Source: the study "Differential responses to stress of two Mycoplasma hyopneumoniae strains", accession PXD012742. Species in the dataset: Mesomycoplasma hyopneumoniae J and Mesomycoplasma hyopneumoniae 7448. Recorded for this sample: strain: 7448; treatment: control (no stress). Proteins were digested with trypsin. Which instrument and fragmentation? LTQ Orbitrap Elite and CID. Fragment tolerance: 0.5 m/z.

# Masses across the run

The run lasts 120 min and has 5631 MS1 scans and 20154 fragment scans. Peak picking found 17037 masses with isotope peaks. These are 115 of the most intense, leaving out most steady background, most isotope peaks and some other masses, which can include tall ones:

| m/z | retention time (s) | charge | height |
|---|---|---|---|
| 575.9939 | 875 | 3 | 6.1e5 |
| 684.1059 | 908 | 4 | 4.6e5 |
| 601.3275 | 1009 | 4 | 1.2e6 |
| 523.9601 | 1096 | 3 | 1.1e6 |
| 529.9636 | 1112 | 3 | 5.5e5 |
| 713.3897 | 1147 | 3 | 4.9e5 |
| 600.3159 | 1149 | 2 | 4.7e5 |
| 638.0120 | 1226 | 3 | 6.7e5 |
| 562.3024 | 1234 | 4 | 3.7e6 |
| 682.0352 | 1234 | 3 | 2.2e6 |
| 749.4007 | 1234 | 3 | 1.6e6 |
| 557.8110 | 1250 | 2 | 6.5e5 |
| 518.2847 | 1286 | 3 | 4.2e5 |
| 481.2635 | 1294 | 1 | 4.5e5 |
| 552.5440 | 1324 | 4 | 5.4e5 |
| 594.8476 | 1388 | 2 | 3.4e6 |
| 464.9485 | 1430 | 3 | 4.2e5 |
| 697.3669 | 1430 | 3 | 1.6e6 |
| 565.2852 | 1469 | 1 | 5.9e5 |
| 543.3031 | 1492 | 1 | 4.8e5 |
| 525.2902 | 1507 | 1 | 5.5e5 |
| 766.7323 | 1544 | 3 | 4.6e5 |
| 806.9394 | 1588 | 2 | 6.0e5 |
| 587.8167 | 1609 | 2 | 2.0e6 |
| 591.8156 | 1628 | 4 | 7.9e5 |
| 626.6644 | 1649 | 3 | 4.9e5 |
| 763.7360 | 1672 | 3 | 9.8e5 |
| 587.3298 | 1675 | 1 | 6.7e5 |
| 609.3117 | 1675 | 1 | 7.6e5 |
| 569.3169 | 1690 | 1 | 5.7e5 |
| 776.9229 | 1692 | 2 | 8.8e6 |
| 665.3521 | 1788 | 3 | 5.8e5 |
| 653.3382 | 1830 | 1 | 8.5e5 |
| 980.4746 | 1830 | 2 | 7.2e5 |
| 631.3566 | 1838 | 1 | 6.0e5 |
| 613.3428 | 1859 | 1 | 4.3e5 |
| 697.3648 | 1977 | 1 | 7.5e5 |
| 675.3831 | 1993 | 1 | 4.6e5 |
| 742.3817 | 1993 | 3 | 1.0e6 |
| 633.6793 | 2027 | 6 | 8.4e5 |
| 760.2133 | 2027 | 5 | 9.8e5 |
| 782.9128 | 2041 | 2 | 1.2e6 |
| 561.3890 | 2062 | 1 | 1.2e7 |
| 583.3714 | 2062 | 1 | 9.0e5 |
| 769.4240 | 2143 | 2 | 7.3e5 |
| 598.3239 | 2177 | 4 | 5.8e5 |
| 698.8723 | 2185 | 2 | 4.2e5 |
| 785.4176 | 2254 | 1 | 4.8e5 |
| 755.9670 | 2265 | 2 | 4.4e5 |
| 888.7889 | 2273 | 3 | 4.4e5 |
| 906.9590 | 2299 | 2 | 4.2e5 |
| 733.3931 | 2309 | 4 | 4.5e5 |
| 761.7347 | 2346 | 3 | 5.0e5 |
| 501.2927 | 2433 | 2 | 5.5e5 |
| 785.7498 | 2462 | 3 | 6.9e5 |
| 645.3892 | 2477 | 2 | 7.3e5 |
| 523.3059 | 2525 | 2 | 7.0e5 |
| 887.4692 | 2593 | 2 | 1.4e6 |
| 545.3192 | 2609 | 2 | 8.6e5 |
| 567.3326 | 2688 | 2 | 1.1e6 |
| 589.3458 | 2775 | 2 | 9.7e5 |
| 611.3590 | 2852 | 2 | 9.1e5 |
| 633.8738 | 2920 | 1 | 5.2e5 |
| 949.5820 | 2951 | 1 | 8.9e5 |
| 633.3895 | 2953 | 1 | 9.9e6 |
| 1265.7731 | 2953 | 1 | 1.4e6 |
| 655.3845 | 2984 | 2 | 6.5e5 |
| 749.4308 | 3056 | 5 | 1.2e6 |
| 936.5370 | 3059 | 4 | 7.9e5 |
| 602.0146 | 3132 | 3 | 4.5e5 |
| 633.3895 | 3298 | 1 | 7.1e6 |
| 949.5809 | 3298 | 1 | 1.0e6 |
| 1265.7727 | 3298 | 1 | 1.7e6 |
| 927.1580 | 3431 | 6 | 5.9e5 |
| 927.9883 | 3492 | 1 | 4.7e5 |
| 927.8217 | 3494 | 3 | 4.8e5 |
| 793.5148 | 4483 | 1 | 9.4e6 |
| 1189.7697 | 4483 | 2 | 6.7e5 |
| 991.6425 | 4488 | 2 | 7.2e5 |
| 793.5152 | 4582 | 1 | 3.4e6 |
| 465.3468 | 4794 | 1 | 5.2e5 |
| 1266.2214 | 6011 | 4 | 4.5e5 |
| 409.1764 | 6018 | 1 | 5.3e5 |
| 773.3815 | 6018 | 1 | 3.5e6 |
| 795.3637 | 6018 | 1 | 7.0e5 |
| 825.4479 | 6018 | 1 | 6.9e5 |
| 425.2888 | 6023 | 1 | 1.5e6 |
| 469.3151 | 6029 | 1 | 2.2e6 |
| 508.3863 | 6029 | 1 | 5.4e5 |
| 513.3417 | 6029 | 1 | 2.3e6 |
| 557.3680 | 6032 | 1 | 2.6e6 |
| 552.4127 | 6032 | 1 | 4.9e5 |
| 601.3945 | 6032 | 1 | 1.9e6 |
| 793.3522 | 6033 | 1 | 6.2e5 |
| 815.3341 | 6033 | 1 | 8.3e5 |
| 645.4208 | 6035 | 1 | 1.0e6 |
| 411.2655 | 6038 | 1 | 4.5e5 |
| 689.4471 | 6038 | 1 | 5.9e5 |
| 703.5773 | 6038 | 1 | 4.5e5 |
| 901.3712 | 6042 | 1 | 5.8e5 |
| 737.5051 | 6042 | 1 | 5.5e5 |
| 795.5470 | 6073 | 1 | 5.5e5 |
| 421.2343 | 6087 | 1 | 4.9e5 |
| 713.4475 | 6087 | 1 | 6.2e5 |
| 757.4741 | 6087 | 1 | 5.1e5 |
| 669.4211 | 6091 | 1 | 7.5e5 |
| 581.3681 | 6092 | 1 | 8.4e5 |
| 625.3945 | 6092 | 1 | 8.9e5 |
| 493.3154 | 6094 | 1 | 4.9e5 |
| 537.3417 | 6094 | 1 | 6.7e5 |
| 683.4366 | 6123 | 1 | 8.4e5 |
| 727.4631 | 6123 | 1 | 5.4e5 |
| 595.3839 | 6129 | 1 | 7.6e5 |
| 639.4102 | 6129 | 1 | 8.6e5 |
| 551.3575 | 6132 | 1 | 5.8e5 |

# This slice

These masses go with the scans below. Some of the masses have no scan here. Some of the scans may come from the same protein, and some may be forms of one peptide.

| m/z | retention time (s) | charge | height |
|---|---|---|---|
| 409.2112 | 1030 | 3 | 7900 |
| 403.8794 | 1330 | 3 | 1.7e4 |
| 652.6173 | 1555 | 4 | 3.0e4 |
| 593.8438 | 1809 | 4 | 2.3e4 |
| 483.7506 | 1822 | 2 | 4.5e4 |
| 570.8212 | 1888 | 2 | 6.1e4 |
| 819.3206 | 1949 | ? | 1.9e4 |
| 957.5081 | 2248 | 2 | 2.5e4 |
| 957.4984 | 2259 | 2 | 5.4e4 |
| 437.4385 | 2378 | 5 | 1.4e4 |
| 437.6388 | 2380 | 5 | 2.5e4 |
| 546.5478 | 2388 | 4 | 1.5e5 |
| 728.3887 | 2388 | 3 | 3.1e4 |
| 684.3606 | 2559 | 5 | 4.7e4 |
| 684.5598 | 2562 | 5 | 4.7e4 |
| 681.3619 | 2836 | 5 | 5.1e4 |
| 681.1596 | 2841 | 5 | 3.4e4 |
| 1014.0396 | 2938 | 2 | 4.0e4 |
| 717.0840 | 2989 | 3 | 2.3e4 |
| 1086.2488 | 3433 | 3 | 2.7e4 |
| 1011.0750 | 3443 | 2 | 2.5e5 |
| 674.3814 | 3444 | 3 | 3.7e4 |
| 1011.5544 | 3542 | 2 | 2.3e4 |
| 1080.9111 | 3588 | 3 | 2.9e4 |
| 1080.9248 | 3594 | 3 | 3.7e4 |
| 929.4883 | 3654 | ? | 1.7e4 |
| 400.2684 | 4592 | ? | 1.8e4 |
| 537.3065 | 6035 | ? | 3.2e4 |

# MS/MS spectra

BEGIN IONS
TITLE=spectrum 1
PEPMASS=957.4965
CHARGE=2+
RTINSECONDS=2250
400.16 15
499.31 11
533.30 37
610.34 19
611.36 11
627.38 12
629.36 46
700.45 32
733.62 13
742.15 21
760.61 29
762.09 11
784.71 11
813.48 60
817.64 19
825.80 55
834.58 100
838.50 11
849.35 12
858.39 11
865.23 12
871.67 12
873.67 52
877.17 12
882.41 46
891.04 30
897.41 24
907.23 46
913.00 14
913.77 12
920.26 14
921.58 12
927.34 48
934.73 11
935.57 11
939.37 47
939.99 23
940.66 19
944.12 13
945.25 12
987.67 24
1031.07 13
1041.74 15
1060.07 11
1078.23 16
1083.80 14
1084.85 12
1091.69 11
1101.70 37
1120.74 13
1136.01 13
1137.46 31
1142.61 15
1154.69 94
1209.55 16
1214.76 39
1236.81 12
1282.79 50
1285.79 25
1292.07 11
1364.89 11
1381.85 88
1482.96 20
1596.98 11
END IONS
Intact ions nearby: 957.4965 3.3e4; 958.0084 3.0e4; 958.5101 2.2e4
Proposed sequence: ANSDKIALNNIGAVTNALD
Confidence: very strong
From: Pyruvate dehydrogenase (pdhB, Q4A8P8)
Peaks accounted for:
499.31  b5-NH3
533.30  y5
629.36  b6
700.45  b7
742.15  b15 2+
760.61  y8
813.48  b8
834.58  b17 2+
865.23  y17 2+
873.67  y9
891.04  b18 2+
987.67  y10
1041.74  b10
1101.70  y11
1154.69  b11
1214.76  y12
1282.79  b13
1285.79  y13
1364.89  b14-NH3
1381.85  b14
1482.96  b15
1596.98  b16

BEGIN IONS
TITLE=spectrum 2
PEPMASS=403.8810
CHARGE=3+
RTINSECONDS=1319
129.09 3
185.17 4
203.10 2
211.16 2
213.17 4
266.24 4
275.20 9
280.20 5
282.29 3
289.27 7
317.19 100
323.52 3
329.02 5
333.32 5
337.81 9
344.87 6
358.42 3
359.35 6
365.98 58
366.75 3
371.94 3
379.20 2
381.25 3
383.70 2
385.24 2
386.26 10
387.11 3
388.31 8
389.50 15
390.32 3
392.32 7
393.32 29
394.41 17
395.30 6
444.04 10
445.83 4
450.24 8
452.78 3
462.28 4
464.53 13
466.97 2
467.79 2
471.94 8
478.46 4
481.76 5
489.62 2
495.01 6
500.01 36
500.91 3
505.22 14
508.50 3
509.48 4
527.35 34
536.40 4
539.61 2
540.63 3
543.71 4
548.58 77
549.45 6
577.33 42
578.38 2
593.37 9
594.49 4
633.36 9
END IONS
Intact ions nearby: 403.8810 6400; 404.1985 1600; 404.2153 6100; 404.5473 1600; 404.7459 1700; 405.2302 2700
Proposed sequence: SRFSVPMVMR
Confidence: strong
From: Pyruvate dehydrogenase (pdhB, Q4A8P8)
Peaks accounted for:
317.19  y5 2+
337.81  b6 2+
388.31  y3-NH3
450.24  a4
536.40  y4
577.33  b5
578.38  b5 13C
633.36  y5

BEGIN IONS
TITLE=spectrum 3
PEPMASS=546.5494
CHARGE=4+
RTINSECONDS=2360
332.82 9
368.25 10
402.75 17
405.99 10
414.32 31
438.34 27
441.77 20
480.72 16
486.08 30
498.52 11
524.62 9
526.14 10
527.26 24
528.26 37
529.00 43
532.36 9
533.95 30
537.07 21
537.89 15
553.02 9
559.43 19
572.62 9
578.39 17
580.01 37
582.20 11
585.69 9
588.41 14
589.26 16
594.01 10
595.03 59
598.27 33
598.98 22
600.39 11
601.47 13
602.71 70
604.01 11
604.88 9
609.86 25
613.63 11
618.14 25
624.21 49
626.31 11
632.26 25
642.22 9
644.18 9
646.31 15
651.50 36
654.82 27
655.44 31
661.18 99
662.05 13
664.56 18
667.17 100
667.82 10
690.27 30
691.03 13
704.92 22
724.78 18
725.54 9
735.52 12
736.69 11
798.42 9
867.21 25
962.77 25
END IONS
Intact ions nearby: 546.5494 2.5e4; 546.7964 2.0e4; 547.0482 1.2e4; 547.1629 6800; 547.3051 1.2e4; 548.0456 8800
Proposed sequence: ALEHHSEAIEALFAHIPGLK
Confidence: very strong
From: Pyruvate dehydrogenase (pdhB, Q4A8P8)
Peaks accounted for:
402.75  b7 2+
414.32  y4
438.34  b8 2+
527.26  y5
533.95  y10 2+
559.43  b10 2+
588.41  b5
595.03  b11 2+
598.27  y11 2+
624.21  y17 3+
651.50  b12 2+
654.82  y12 2+
664.56  y6
667.17  y18 3+
690.27  y13 2+
724.78  b13 2+
735.52  y7
798.42  y15 2+
867.21  y16 2+
962.77  b18 2+

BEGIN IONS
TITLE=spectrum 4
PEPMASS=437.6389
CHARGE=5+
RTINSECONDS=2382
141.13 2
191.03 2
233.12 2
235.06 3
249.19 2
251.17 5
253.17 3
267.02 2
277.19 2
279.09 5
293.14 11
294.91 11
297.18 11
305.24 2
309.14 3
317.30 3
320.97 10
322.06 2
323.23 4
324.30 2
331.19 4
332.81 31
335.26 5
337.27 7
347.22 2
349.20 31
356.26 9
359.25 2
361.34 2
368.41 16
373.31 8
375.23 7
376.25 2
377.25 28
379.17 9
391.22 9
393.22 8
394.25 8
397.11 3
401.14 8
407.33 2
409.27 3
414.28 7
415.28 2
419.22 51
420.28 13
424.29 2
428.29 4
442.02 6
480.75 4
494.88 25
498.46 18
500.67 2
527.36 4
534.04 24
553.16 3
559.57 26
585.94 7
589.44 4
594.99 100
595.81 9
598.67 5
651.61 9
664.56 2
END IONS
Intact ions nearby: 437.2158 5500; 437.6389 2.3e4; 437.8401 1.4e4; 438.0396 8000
Proposed sequence: ALEHHSEAIEALFAHIPGLK at M+1
Confidence: very strong
From: Pyruvate dehydrogenase (pdhB, Q4A8P8)
Peaks accounted for:
294.91  b5 2+
317.30  y3
332.81  y6 2+
356.26  y10 3+
368.41  y7 2+
373.31  b10 3+
414.28  y4
415.28  y4 13C
494.88  b9 2+
498.46  y9 2+
527.36  y5
534.04  y10 2+
559.57  b10 2+
594.99  b11 2+
651.61  b12 2+
664.56  y6

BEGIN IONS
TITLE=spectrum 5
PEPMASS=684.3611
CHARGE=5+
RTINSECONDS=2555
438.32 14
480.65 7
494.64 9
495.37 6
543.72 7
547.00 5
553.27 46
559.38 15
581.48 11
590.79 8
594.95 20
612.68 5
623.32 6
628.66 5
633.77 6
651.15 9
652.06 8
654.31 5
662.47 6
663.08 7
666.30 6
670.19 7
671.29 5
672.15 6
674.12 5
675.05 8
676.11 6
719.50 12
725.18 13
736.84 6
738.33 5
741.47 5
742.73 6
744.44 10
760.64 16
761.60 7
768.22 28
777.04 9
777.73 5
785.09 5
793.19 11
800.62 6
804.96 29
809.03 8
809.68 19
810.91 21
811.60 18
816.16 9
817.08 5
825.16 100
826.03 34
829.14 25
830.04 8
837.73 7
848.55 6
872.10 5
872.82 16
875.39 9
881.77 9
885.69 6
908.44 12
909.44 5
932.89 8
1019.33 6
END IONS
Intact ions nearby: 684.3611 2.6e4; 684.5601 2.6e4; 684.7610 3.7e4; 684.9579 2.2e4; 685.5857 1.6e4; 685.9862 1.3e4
Relative to scan 3, the neutral mass is about 1234.60 Da heavier. Recurring here: scan 3's b8 2+, b10 2+, b11 2+ and b13 2+.
Proposed sequence: ALEHHSEAIEALFAHIPGLKVVM(+15.99)PSTPYDTK
Confidence: strong
From: Pyruvate dehydrogenase (pdhB, Q4A8P8)
Peaks accounted for:
438.32  b8 2+
553.27  b15 3+
559.38  b10 2+
594.95  b11 2+
623.32  y5
725.18  b13 2+
760.64  b14 2+
810.91  y22 3+
811.60  y7
825.16  y15 2+
829.14  b15 2+
875.39  b8
881.77  y16 2+
908.44  y8
909.44  y8 13C

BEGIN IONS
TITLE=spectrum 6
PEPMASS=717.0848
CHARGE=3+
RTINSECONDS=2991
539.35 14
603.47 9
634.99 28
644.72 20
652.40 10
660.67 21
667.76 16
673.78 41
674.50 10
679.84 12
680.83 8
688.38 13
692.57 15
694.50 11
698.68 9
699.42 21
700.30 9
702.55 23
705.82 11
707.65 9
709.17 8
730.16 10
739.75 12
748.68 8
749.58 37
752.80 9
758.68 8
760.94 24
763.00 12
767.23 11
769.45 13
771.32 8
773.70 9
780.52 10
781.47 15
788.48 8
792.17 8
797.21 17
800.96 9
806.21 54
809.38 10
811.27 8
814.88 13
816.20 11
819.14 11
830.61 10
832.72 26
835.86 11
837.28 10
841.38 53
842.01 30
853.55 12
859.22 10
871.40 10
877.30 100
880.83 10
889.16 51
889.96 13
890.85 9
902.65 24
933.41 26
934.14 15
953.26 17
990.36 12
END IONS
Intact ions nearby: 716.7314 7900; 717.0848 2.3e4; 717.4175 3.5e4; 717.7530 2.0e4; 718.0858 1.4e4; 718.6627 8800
Proposed sequence: GLLIAAINDPDPVVFLEPKK
Confidence: strong
From: Pyruvate dehydrogenase (pdhB, Q4A8P8)
Peaks accounted for:
539.35  b6
634.99  y11 2+
652.40  b7
692.57  y12 2+
749.58  y13 2+
806.21  y14 2+
841.38  y15 2+
877.30  y16 2+
990.36  y18 2+

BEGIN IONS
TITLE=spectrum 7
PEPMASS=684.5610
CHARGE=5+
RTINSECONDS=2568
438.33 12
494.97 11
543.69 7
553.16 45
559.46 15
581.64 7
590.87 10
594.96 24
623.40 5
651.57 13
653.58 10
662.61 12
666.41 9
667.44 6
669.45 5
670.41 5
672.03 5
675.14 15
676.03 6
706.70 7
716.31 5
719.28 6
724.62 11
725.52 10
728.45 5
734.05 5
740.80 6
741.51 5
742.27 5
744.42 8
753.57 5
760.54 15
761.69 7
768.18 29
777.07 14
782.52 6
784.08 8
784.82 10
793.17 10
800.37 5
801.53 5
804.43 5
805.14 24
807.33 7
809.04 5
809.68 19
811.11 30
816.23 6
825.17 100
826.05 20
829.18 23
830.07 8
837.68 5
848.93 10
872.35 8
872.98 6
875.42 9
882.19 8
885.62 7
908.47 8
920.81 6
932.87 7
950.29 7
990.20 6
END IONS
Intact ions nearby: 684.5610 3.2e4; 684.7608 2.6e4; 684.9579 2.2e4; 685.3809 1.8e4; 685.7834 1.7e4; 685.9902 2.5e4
Proposed sequence: ALEHHSEAIEALFAHIPGLKVVM(+15.99)PSTPYDTK at M+1
Confidence: strong
From: Pyruvate dehydrogenase (pdhB, Q4A8P8)
Peaks accounted for:
438.33  b8 2+
553.16  b15 3+
559.46  b10 2+
594.96  b11 2+
675.14  b6
676.03  b6 13C
760.54  b14 2+
793.17  y7-H2O
811.11  y7
825.17  y15 2+
829.18  b15 2+
872.35  y24 3+ or y16-H2O 2+
875.42  b8

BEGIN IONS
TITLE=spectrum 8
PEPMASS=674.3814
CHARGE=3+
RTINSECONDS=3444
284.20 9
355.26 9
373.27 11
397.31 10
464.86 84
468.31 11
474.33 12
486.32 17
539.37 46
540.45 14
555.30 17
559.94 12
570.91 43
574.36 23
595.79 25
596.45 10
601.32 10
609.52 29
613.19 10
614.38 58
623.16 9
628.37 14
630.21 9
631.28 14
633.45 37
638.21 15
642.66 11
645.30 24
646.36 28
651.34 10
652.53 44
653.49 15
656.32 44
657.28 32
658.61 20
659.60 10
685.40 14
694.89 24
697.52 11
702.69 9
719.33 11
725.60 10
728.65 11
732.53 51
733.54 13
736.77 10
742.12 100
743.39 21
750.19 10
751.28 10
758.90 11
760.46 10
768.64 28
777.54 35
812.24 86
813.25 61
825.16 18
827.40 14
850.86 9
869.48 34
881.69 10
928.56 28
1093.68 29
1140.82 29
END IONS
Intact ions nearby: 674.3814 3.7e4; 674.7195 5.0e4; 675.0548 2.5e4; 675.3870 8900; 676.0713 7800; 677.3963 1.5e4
Compared with scan 6, this peptide measures about 128.11 Da lighter. The peaks in common include that scan's b6 and b7. Shifted by that mass, divided by the ion's charge: scan 6's y11 2+ to 570.91 (y10 2+ here), y12 2+ to 628.37 (y11 2+ here), y13 2+ to 685.40 (y12 2+ here), y14 2+ to 742.12 (y13 2+ here), y15 2+ to 777.54 (y14 2+ here).
Proposed sequence: GLLIAAINDPDPVVFLEPK
Confidence: very strong
From: Pyruvate dehydrogenase (pdhB, Q4A8P8)
Peaks accounted for:
284.20  b3
355.26  y3-H2O
373.27  y3
397.31  b4
464.86  y8 2+
468.31  b5 or y4-H2O
486.32  y4
539.37  b6
540.45  b6 13C
570.91  y10 2+
628.37  y11 2+
633.45  y5
652.53  b7
653.49  b7 13C
685.40  y12 2+
694.89  b14 2+
732.53  y6
733.54  y6 13C
742.12  y13 2+
768.64  b15 2+ or y14-H2O 2+
777.54  y14 2+
825.16  b16 2+
869.48  y16 2+
881.69  b9
928.56  y8
1093.68  b11
1140.82  y10

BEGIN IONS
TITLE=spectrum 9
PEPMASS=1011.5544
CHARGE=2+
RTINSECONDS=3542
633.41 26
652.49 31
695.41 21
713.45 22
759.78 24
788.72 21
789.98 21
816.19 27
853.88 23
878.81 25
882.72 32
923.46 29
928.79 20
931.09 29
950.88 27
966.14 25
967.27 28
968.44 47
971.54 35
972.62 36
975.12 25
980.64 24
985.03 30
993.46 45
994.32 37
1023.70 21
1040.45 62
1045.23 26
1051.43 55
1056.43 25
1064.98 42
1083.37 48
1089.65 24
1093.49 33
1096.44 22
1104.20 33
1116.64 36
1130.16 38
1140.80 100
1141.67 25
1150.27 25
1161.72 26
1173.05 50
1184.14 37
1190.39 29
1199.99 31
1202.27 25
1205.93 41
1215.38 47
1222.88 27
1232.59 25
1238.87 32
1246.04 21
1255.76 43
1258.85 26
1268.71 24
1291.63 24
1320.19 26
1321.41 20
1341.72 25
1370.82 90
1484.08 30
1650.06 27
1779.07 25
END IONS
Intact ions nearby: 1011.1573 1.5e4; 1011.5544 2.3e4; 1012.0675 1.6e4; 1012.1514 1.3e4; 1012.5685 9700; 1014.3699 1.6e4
Against scan 8, this peptide measures about 0.97 Da heavier. The peaks in common include scan 8's b7, y5, y8 and y10.
Proposed sequence: GLLIAAIN(+0.98)DPDPVVFLEPK
Confidence: moderate
From: Pyruvate dehydrogenase (pdhB, Q4A8P8), if the peptide is right
Peaks accounted for:
633.41  y5
652.49  b7
882.72  b9
928.79  y8
1140.80  y10
1141.67  y10 13C
1255.76  y11
1370.82  y12
1484.08  y13
1650.06  b16
1779.07  b17

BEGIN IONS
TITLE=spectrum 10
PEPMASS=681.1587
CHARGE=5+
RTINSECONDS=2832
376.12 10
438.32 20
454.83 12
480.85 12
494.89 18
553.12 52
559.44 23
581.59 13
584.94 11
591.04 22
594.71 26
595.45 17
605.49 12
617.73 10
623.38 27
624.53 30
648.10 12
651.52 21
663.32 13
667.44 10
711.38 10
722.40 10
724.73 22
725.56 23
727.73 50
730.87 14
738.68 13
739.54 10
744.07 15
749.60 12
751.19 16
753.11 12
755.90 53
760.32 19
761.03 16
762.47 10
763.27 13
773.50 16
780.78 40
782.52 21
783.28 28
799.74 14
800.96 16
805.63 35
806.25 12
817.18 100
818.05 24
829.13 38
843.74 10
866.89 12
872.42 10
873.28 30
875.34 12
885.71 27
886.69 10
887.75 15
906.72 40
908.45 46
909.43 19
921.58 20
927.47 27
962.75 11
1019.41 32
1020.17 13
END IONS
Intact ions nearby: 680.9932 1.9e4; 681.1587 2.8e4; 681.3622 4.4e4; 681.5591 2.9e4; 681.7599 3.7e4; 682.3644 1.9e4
Compared with scan 5, the neutral mass is about 16.01 Da lighter. The peaks in common include that scan's b8, b8 2+, b10 2+, b15 2+, b15 3+, y5 and y8. Moved by the same mass, divided by the ion's charge: scan 5's y15 2+ to 817.18, y16 2+ to 873.28, y22 3+ to 805.63.
Proposed sequence: ALEHHSEAIEALFAHIPGLKVVMPSTPYDTK
Confidence: very strong
From: Pyruvate dehydrogenase (pdhB, Q4A8P8)
Peaks accounted for:
438.32  b8 2+
494.89  b9 2+
553.12  b15 3+
559.44  b10 2+
623.38  y5
651.52  b12 2+
755.90  b21 3+
805.63  y22 3+
817.18  y15 2+
829.13  b15 2+
873.28  y16 2+
875.34  b8
885.71  b16 2+
908.45  y8
909.43  y8 13C
962.75  b18 2+
1019.41  b19 2+

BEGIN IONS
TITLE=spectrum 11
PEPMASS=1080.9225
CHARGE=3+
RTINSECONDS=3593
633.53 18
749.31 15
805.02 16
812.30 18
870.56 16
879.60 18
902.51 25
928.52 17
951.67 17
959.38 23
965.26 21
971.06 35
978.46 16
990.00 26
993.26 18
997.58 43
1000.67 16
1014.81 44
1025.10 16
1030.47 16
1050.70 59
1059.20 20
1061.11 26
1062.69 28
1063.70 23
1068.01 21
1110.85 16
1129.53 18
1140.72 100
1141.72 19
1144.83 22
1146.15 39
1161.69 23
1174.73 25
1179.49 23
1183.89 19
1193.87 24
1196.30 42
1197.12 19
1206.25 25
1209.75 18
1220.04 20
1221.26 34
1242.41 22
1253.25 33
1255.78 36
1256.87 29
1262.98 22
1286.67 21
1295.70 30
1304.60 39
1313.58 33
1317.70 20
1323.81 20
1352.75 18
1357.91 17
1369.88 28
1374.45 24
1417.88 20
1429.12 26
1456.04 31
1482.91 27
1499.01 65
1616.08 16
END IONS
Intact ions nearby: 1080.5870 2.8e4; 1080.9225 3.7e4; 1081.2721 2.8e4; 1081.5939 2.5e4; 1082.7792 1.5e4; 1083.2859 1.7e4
Proposed sequence: VVMPSTPYDTKGLLIAAINDPDPVVFLEPK at M+1
Confidence: strong
From: Pyruvate dehydrogenase (pdhB, Q4A8P8)
Peaks accounted for:
633.53  y5
879.60  b17 2+
928.52  y8
971.06  y27 3+
993.26  b19 2+
1014.81  y28 3+
1050.70  b20 2+
1140.72  y10
1141.72  y10 13C
1196.30  b23-H2O 2+
1255.78  y11
1256.87  y11 13C
1304.60  b25 2+
1313.58  y24 2+
1352.75  y12-NH3
1369.88  y12
1456.04  y27 2+
1482.91  y13
1499.01  b28 2+
1616.08  b15

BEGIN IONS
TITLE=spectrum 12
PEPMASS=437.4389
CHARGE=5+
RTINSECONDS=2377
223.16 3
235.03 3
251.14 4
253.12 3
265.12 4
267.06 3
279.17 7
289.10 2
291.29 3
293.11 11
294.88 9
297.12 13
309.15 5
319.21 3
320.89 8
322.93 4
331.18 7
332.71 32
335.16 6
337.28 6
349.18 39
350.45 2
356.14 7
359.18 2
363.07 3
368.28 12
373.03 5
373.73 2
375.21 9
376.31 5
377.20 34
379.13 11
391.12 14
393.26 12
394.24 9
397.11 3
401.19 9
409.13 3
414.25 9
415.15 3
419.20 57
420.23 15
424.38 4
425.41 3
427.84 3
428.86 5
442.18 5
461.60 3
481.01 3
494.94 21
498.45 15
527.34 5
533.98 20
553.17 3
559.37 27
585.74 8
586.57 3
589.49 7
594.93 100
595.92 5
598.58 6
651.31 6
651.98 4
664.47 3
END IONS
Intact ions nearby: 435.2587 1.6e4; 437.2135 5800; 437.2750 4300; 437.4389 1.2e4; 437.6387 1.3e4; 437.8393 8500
The same neutral mass as scan 3, at another charge and at about the same time. Recurring here: scan 3's b10 2+, b11 2+, y4, y5, y6 and y10 2+.
Proposed sequence: ALEHHSEAIEALFAHIPGLK
Confidence: strong
From: Pyruvate dehydrogenase (pdhB, Q4A8P8)
Peaks accounted for:
294.88  b5 2+
332.71  y6 2+
368.28  y7 2+
414.25  y4
494.94  b9 2+
498.45  y9 2+
527.34  y5
533.98  y10 2+
559.37  b10 2+
594.93  b11 2+
664.47  y6

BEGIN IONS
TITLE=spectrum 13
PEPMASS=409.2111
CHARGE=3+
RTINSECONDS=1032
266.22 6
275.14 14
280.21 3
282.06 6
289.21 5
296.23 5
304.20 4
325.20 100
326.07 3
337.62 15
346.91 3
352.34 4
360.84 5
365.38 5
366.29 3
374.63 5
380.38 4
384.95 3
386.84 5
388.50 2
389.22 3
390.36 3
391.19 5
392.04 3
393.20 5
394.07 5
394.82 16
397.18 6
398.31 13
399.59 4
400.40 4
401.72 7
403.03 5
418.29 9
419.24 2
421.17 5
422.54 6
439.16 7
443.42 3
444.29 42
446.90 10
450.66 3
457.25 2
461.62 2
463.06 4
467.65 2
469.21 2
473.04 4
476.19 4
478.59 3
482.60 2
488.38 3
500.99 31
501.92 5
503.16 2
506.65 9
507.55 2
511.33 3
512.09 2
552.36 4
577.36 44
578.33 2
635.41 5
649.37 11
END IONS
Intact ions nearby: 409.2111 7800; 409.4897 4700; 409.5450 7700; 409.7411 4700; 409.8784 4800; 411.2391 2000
Relative to scan 2, the neutral mass is about 15.99 Da heavier. The peaks in common include that scan's b5 and b6 2+. Shifted by that mass, divided by the ion's charge: that scan's y4 to 552.36, y5 to 649.37, y5 2+ to 325.20.
Proposed sequence: SRFSVPMVM(+15.99)R
Confidence: strong
From: Pyruvate dehydrogenase (pdhB, Q4A8P8)
Peaks accounted for:
325.20  y5 2+
337.62  b6 2+
391.19  b3
418.29  y7 2+
421.17  y3
552.36  y4
577.36  b5
578.33  b5 13C
649.37  y5

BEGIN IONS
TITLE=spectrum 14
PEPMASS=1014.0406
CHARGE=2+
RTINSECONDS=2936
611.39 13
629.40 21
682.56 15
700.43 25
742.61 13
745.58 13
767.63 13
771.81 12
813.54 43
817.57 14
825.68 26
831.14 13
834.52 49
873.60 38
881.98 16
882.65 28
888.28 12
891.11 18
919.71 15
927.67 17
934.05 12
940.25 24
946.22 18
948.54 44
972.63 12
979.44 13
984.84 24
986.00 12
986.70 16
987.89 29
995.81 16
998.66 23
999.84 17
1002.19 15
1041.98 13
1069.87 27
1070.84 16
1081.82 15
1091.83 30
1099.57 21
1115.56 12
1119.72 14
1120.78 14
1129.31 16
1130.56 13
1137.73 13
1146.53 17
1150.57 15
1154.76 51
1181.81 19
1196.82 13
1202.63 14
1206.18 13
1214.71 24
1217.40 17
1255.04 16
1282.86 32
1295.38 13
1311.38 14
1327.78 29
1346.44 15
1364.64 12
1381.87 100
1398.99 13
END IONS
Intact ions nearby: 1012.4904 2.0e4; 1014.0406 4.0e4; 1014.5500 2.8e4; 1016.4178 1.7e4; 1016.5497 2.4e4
Against scan 1, this peptide measures about 113.09 Da heavier. Recurring here: that scan's b6, b7, b8, b11, b13, b14 and b17 2+. Moved by the same mass: scan 1's y8 to 873.60 (y9 here), y9 to 986.70 (y10 here), y11 to 1214.71 (y12 here), y12 to 1327.78 (y13 here).
Proposed sequence: ANSDKIALNNIGAVTNALDL
Confidence: very strong
From: Pyruvate dehydrogenase (pdhB, Q4A8P8)
Peaks accounted for:
611.39  b6-H2O
629.40  b6
700.43  b7
745.58  y7
813.54  b8
834.52  b17 2+
873.60  y9
927.67  b9
948.54  b19 2+
986.70  y10
1154.76  b11
1214.71  y12
1282.86  b13
1327.78  y13
1381.87  b14

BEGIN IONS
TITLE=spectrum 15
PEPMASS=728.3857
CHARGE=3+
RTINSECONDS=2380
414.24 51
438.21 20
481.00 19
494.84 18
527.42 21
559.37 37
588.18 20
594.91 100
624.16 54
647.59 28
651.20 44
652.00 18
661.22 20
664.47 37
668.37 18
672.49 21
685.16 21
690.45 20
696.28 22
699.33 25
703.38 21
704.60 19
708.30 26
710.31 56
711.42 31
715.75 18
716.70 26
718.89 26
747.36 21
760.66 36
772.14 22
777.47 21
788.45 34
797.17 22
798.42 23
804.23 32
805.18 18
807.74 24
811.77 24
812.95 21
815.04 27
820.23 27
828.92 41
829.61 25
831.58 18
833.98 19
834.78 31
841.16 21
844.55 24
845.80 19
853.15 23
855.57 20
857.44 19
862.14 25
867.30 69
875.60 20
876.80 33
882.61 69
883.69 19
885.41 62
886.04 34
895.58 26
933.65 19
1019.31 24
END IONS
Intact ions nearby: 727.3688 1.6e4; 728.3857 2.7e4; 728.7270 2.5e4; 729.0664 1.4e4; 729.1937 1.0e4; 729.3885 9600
The same neutral mass as scan 12, in a different charge state and at about the same time. Shared peaks include scan 12's b9 2+, b10 2+, b11 2+, y4, y5 and y6.
Proposed sequence: ALEHHSEAIEALFAHIPGLK
Confidence: strong
From: Pyruvate dehydrogenase (pdhB, Q4A8P8)
Peaks accounted for:
414.24  y4
438.21  b8 2+
494.84  b9 2+
527.42  y5
559.37  b10 2+
588.18  b5
594.91  b11 2+
624.16  y17 3+
651.20  b12 2+
664.47  y6
690.45  y13 2+
760.66  b14 2+
798.42  y15 2+
804.23  b7
805.18  b7 13C
828.92  b15 2+
857.44  b8-H2O
867.30  y16 2+
882.61  y8
883.69  y8 13C
885.41  b16 2+
1019.31  b19 2+

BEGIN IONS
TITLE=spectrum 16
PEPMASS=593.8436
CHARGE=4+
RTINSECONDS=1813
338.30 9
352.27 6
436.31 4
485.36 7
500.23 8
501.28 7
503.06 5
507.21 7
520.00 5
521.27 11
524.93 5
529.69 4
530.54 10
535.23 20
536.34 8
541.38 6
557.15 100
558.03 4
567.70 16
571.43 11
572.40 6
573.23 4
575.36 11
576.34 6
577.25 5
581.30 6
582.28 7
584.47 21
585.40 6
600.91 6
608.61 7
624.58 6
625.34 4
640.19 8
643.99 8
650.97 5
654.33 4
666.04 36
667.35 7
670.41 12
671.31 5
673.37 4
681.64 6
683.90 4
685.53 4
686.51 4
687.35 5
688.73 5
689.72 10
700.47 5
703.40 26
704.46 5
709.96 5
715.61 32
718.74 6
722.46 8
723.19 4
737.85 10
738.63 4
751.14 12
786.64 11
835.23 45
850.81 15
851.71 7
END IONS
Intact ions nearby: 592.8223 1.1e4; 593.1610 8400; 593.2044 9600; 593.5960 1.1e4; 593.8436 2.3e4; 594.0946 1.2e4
Proposed sequence: AFKQEVPAGIYEVPIGKANVIK at M+1
Confidence: very strong
From: Pyruvate dehydrogenase (pdhB, Q4A8P8)
Peaks accounted for:
521.27  b10 2+
557.15  y16 3+
575.36  y11-H2O 2+
584.47  y11 2+
666.04  y12 2+
703.40  b6
704.46  b6 13C
722.46  y13 2+
751.14  y14 2+
786.64  y15 2+
835.23  y16 2+
850.81  b16 2+

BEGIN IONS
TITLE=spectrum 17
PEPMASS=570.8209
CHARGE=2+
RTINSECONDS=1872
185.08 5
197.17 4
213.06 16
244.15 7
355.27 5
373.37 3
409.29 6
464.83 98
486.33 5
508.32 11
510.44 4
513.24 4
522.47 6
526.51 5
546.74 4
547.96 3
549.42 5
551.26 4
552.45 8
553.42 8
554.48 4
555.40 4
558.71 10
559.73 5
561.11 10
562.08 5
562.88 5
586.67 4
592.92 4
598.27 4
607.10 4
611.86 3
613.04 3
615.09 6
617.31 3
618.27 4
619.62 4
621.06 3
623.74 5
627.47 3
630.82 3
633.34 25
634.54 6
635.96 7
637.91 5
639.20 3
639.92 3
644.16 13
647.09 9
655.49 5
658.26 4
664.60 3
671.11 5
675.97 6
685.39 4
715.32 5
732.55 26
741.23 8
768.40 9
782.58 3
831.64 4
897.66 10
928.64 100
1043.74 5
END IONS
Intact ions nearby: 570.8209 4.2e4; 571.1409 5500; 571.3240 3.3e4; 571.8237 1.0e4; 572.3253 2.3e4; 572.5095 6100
Relative to scan 8, this peptide measures about 880.50 Da lighter. Recurring here: scan 8's y3, y4, y5, y6, y8 and y8 2+. Moved by the same mass: that scan's b11 to 213.06 (b2 here).
Proposed sequence: PDPVVFLEPK
Confidence: very strong
From: Pyruvate dehydrogenase (pdhB, Q4A8P8)
Peaks accounted for:
185.08  a2
213.06  b2
244.15  y2
355.27  y3-H2O
373.37  y3
409.29  b4
464.83  y8 2+
486.33  y4
508.32  b5
633.34  y5
634.54  y5 13C
655.49  b6
732.55  y6
768.40  b7
831.64  y7
897.66  b8
928.64  y8
1043.74  y9

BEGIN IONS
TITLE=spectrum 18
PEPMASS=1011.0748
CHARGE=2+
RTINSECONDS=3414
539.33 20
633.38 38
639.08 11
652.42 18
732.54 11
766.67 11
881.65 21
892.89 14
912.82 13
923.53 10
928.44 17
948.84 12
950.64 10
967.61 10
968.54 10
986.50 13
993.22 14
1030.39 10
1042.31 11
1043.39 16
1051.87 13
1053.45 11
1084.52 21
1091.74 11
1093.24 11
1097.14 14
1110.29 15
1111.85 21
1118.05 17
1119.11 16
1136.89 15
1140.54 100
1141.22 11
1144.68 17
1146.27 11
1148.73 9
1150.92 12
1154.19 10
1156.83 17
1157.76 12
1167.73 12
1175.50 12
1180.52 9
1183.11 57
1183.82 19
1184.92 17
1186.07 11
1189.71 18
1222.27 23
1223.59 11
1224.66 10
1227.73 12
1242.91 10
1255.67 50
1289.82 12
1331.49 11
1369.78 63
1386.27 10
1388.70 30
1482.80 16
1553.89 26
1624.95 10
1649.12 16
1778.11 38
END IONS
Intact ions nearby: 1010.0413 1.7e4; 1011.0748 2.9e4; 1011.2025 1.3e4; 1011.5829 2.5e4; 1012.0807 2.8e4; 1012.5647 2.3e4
Same neutral mass as scan 8, at another charge and at about the same time. Recurring here: that scan's b6, b7, b9, y5, y6, y8 and y10.
Proposed sequence: GLLIAAINDPDPVVFLEPK
Confidence: very strong
From: Pyruvate dehydrogenase (pdhB, Q4A8P8)
Peaks accounted for:
539.33  b6
633.38  y5
652.42  b7
732.54  y6
766.67  b8
881.65  b9
928.44  y8
1043.39  y9
1140.54  y10
1255.67  y11
1289.82  b13
1369.78  y12
1388.70  b14
1482.80  y13
1553.89  y14
1624.95  y15
1649.12  b16
1778.11  b17

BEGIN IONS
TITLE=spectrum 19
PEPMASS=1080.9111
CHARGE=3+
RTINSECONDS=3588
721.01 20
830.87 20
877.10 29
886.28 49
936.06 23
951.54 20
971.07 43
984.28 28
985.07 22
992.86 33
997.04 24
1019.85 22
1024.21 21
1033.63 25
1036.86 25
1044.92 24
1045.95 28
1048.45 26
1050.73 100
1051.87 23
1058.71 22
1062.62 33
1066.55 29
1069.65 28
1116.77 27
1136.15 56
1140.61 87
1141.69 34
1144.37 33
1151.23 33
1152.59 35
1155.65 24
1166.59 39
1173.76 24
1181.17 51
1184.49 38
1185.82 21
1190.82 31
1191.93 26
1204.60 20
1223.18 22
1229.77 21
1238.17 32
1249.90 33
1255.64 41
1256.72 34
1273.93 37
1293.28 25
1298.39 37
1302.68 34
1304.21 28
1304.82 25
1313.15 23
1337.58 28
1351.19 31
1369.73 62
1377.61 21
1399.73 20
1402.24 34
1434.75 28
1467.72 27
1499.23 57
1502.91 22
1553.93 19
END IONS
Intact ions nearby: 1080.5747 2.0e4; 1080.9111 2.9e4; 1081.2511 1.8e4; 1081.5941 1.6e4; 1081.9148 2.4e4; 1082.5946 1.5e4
Proposed sequence: VVMPSTPYDTKGLLIAAINDPDPVVFLEPK at M+1
Confidence: strong
From: Pyruvate dehydrogenase (pdhB, Q4A8P8)
Peaks accounted for:
936.06  b18 2+
971.07  y27 3+
992.86  b19 2+
1050.73  b20 2+
1140.61  y10
1141.69  y10 13C
1255.64  y11
1256.72  y11 13C
1304.21  b25 2+ or y24-H2O 2+
1313.15  y24 2+
1369.73  y12
1377.61  b26 2+
1434.75  b27 2+
1499.23  b28 2+
1502.91  b14
1553.93  y14

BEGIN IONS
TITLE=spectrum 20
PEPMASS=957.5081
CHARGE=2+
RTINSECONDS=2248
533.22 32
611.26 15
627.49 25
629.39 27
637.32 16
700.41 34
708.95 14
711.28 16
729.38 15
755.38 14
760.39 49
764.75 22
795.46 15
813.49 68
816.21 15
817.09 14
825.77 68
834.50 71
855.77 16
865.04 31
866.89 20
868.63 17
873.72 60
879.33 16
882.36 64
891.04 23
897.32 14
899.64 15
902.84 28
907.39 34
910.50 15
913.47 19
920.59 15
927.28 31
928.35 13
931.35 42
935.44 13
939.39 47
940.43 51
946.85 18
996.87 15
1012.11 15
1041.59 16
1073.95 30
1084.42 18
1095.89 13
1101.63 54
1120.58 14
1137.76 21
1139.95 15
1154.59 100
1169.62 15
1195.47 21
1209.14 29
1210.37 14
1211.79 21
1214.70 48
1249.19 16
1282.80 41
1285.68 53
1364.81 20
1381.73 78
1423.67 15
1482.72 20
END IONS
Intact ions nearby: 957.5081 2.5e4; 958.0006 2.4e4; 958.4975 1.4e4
Same precursor as scan 1 and at about the same time. Recurring here: scan 1's b17 2+, b18 2+, y5, y8, y11, y12, y13 and y17 2+.
Proposed sequence: ANSDKIALNNIGAVTNALD
Confidence: very strong
From: Pyruvate dehydrogenase (pdhB, Q4A8P8)
Peaks accounted for:
533.22  y5
611.26  b6-H2O
629.39  b6
700.41  b7
760.39  y8
795.46  b8-H2O
813.49  b8
834.50  b17 2+
865.04  y17 2+
891.04  b18 2+
910.50  b9-NH3
1041.59  b10
1101.63  y11
1154.59  b11
1211.79  b12
1214.70  y12
1282.80  b13
1285.68  y13
1364.81  b14-NH3
1381.73  b14
1482.72  b15

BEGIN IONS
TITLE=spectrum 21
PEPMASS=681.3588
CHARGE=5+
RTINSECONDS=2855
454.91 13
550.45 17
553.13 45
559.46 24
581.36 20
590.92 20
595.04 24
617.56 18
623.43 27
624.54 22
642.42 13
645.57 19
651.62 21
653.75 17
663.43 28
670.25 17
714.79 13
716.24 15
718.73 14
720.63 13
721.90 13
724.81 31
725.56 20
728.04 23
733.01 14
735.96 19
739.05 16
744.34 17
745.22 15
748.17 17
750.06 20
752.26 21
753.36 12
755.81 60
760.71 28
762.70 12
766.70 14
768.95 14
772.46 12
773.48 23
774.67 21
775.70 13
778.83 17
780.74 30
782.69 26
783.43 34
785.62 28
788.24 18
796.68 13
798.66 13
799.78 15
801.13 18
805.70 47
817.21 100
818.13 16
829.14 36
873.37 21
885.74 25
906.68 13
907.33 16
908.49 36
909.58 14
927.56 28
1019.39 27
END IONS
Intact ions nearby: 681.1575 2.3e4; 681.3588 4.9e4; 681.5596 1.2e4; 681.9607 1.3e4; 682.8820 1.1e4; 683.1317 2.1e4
Proposed sequence: ALEHHSEAIEALFAHIPGLKVVMPSTPYDTK at M+1
Confidence: very strong
From: Pyruvate dehydrogenase (pdhB, Q4A8P8)
Peaks accounted for:
553.13  b15 3+
595.04  b11 2+
623.43  y5
651.62  b12 2+
724.81  b13 2+ or y6
755.81  b21 3+
760.71  b14 2+
805.70  y22 3+
817.21  y15 2+
829.14  b15 2+
885.74  b16 2+
908.49  y8
909.58  y8 13C
1019.39  b19 2+

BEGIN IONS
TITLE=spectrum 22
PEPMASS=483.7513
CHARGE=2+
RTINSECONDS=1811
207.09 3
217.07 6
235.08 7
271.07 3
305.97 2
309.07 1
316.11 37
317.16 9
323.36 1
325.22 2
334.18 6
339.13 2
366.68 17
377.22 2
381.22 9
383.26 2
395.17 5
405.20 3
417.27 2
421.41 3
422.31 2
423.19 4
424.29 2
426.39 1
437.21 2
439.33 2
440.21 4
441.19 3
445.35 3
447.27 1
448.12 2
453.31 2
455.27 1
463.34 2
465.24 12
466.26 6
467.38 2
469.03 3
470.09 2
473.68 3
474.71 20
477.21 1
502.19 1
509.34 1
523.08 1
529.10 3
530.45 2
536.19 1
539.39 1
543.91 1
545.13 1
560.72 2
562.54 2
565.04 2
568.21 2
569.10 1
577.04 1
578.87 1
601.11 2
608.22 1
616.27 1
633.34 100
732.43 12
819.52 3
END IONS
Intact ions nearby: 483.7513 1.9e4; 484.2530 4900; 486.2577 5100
Proposed sequence: FSVPMVMR
Confidence: very strong
From: Pyruvate dehydrogenase (pdhB, Q4A8P8)
Peaks accounted for:
207.09  a2
217.07  b2-H2O
235.08  b2
316.11  b3-H2O
334.18  b3
366.68  y6 2+
405.20  y3
474.71  precursor-H2O 2+
633.34  y5
732.43  y6
819.52  y7

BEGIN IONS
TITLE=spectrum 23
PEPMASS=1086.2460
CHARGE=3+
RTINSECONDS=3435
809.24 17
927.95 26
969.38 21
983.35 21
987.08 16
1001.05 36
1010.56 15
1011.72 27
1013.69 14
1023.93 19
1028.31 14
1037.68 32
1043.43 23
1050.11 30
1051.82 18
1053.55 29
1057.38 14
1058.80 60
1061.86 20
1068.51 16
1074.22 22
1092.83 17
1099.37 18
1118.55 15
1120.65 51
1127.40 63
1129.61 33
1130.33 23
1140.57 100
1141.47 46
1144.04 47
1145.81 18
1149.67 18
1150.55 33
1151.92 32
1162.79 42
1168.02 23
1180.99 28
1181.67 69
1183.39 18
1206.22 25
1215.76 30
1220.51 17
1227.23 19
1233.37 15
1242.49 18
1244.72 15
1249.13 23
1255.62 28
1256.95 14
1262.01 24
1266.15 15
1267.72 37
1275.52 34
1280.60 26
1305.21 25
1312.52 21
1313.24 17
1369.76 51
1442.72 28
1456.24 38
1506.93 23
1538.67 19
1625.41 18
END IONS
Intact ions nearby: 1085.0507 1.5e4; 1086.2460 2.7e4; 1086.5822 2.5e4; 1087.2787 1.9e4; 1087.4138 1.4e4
Proposed sequence: VVM(+15.99)PSTPYDTKGLLIAAINDPDPVVFLEPK at M+1
Confidence: strong
From: Pyruvate dehydrogenase (pdhB, Q4A8P8)
Peaks accounted for:
1001.05  b19 2+
1043.43  y9
1058.80  b20 2+
1140.57  y10
1141.47  y10 13C
1183.39  y22 2+
1255.62  y11
1313.24  y24 2+
1369.76  y12
1442.72  b27 2+
1456.24  y27 2+
1506.93  b28 2+

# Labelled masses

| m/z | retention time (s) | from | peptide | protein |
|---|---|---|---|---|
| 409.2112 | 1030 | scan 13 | SRFSVPMVM(+15.99)R | pdhB |
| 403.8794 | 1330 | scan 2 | SRFSVPMVMR | pdhB |
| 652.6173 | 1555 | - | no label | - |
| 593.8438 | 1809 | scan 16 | AFKQEVPAGIYEVPIGKANVIK at M+1 | pdhB |
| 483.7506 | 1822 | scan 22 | FSVPMVMR | pdhB |
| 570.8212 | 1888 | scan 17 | PDPVVFLEPK | pdhB |
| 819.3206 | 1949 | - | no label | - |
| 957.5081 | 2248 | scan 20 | ANSDKIALNNIGAVTNALD | pdhB |
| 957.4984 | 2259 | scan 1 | ANSDKIALNNIGAVTNALD | pdhB |
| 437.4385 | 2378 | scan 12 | ALEHHSEAIEALFAHIPGLK | pdhB |
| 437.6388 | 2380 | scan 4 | ALEHHSEAIEALFAHIPGLK at M+1 | pdhB |
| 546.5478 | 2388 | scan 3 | ALEHHSEAIEALFAHIPGLK | pdhB |
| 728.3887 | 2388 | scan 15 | ALEHHSEAIEALFAHIPGLK | pdhB |
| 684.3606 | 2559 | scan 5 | ALEHHSEAIEALFAHIPGLKVVM(+15.99)PSTPYDTK | pdhB |
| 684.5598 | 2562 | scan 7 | ALEHHSEAIEALFAHIPGLKVVM(+15.99)PSTPYDTK at M+1 | pdhB |
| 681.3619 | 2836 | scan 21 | ALEHHSEAIEALFAHIPGLKVVMPSTPYDTK at M+1 | pdhB |
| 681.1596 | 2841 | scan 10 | ALEHHSEAIEALFAHIPGLKVVMPSTPYDTK | pdhB |
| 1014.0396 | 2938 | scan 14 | ANSDKIALNNIGAVTNALDL | pdhB |
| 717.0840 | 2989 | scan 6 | GLLIAAINDPDPVVFLEPKK | pdhB |
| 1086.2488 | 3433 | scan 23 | VVM(+15.99)PSTPYDTKGLLIAAINDPDPVVFLEPK at M+1 | pdhB |
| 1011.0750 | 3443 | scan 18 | GLLIAAINDPDPVVFLEPK | pdhB |
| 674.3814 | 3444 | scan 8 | GLLIAAINDPDPVVFLEPK | pdhB |
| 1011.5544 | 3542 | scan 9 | GLLIAAIN(+0.98)DPDPVVFLEPK (uncertain) | pdhB, if the peptide is right |
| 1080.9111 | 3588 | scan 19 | VVMPSTPYDTKGLLIAAINDPDPVVFLEPK at M+1 | pdhB |
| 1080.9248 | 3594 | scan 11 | VVMPSTPYDTKGLLIAAINDPDPVVFLEPK at M+1 | pdhB |
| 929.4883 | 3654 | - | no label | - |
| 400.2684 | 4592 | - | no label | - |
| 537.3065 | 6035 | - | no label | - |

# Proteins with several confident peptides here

- Scans 1, 2, 3, 4, 5, 6, 7, 8, 10, 11, 12, 13, 14, 15, 16, 17, 18, 19, 20, 21, 22 and 23: 11 peptides of Pyruvate dehydrogenase (pdhB, Q4A8P8). These scans cover residues 2-21, 112-121, 130-180 and 184-205 of its 334 residues. Scan 9 may belong here too.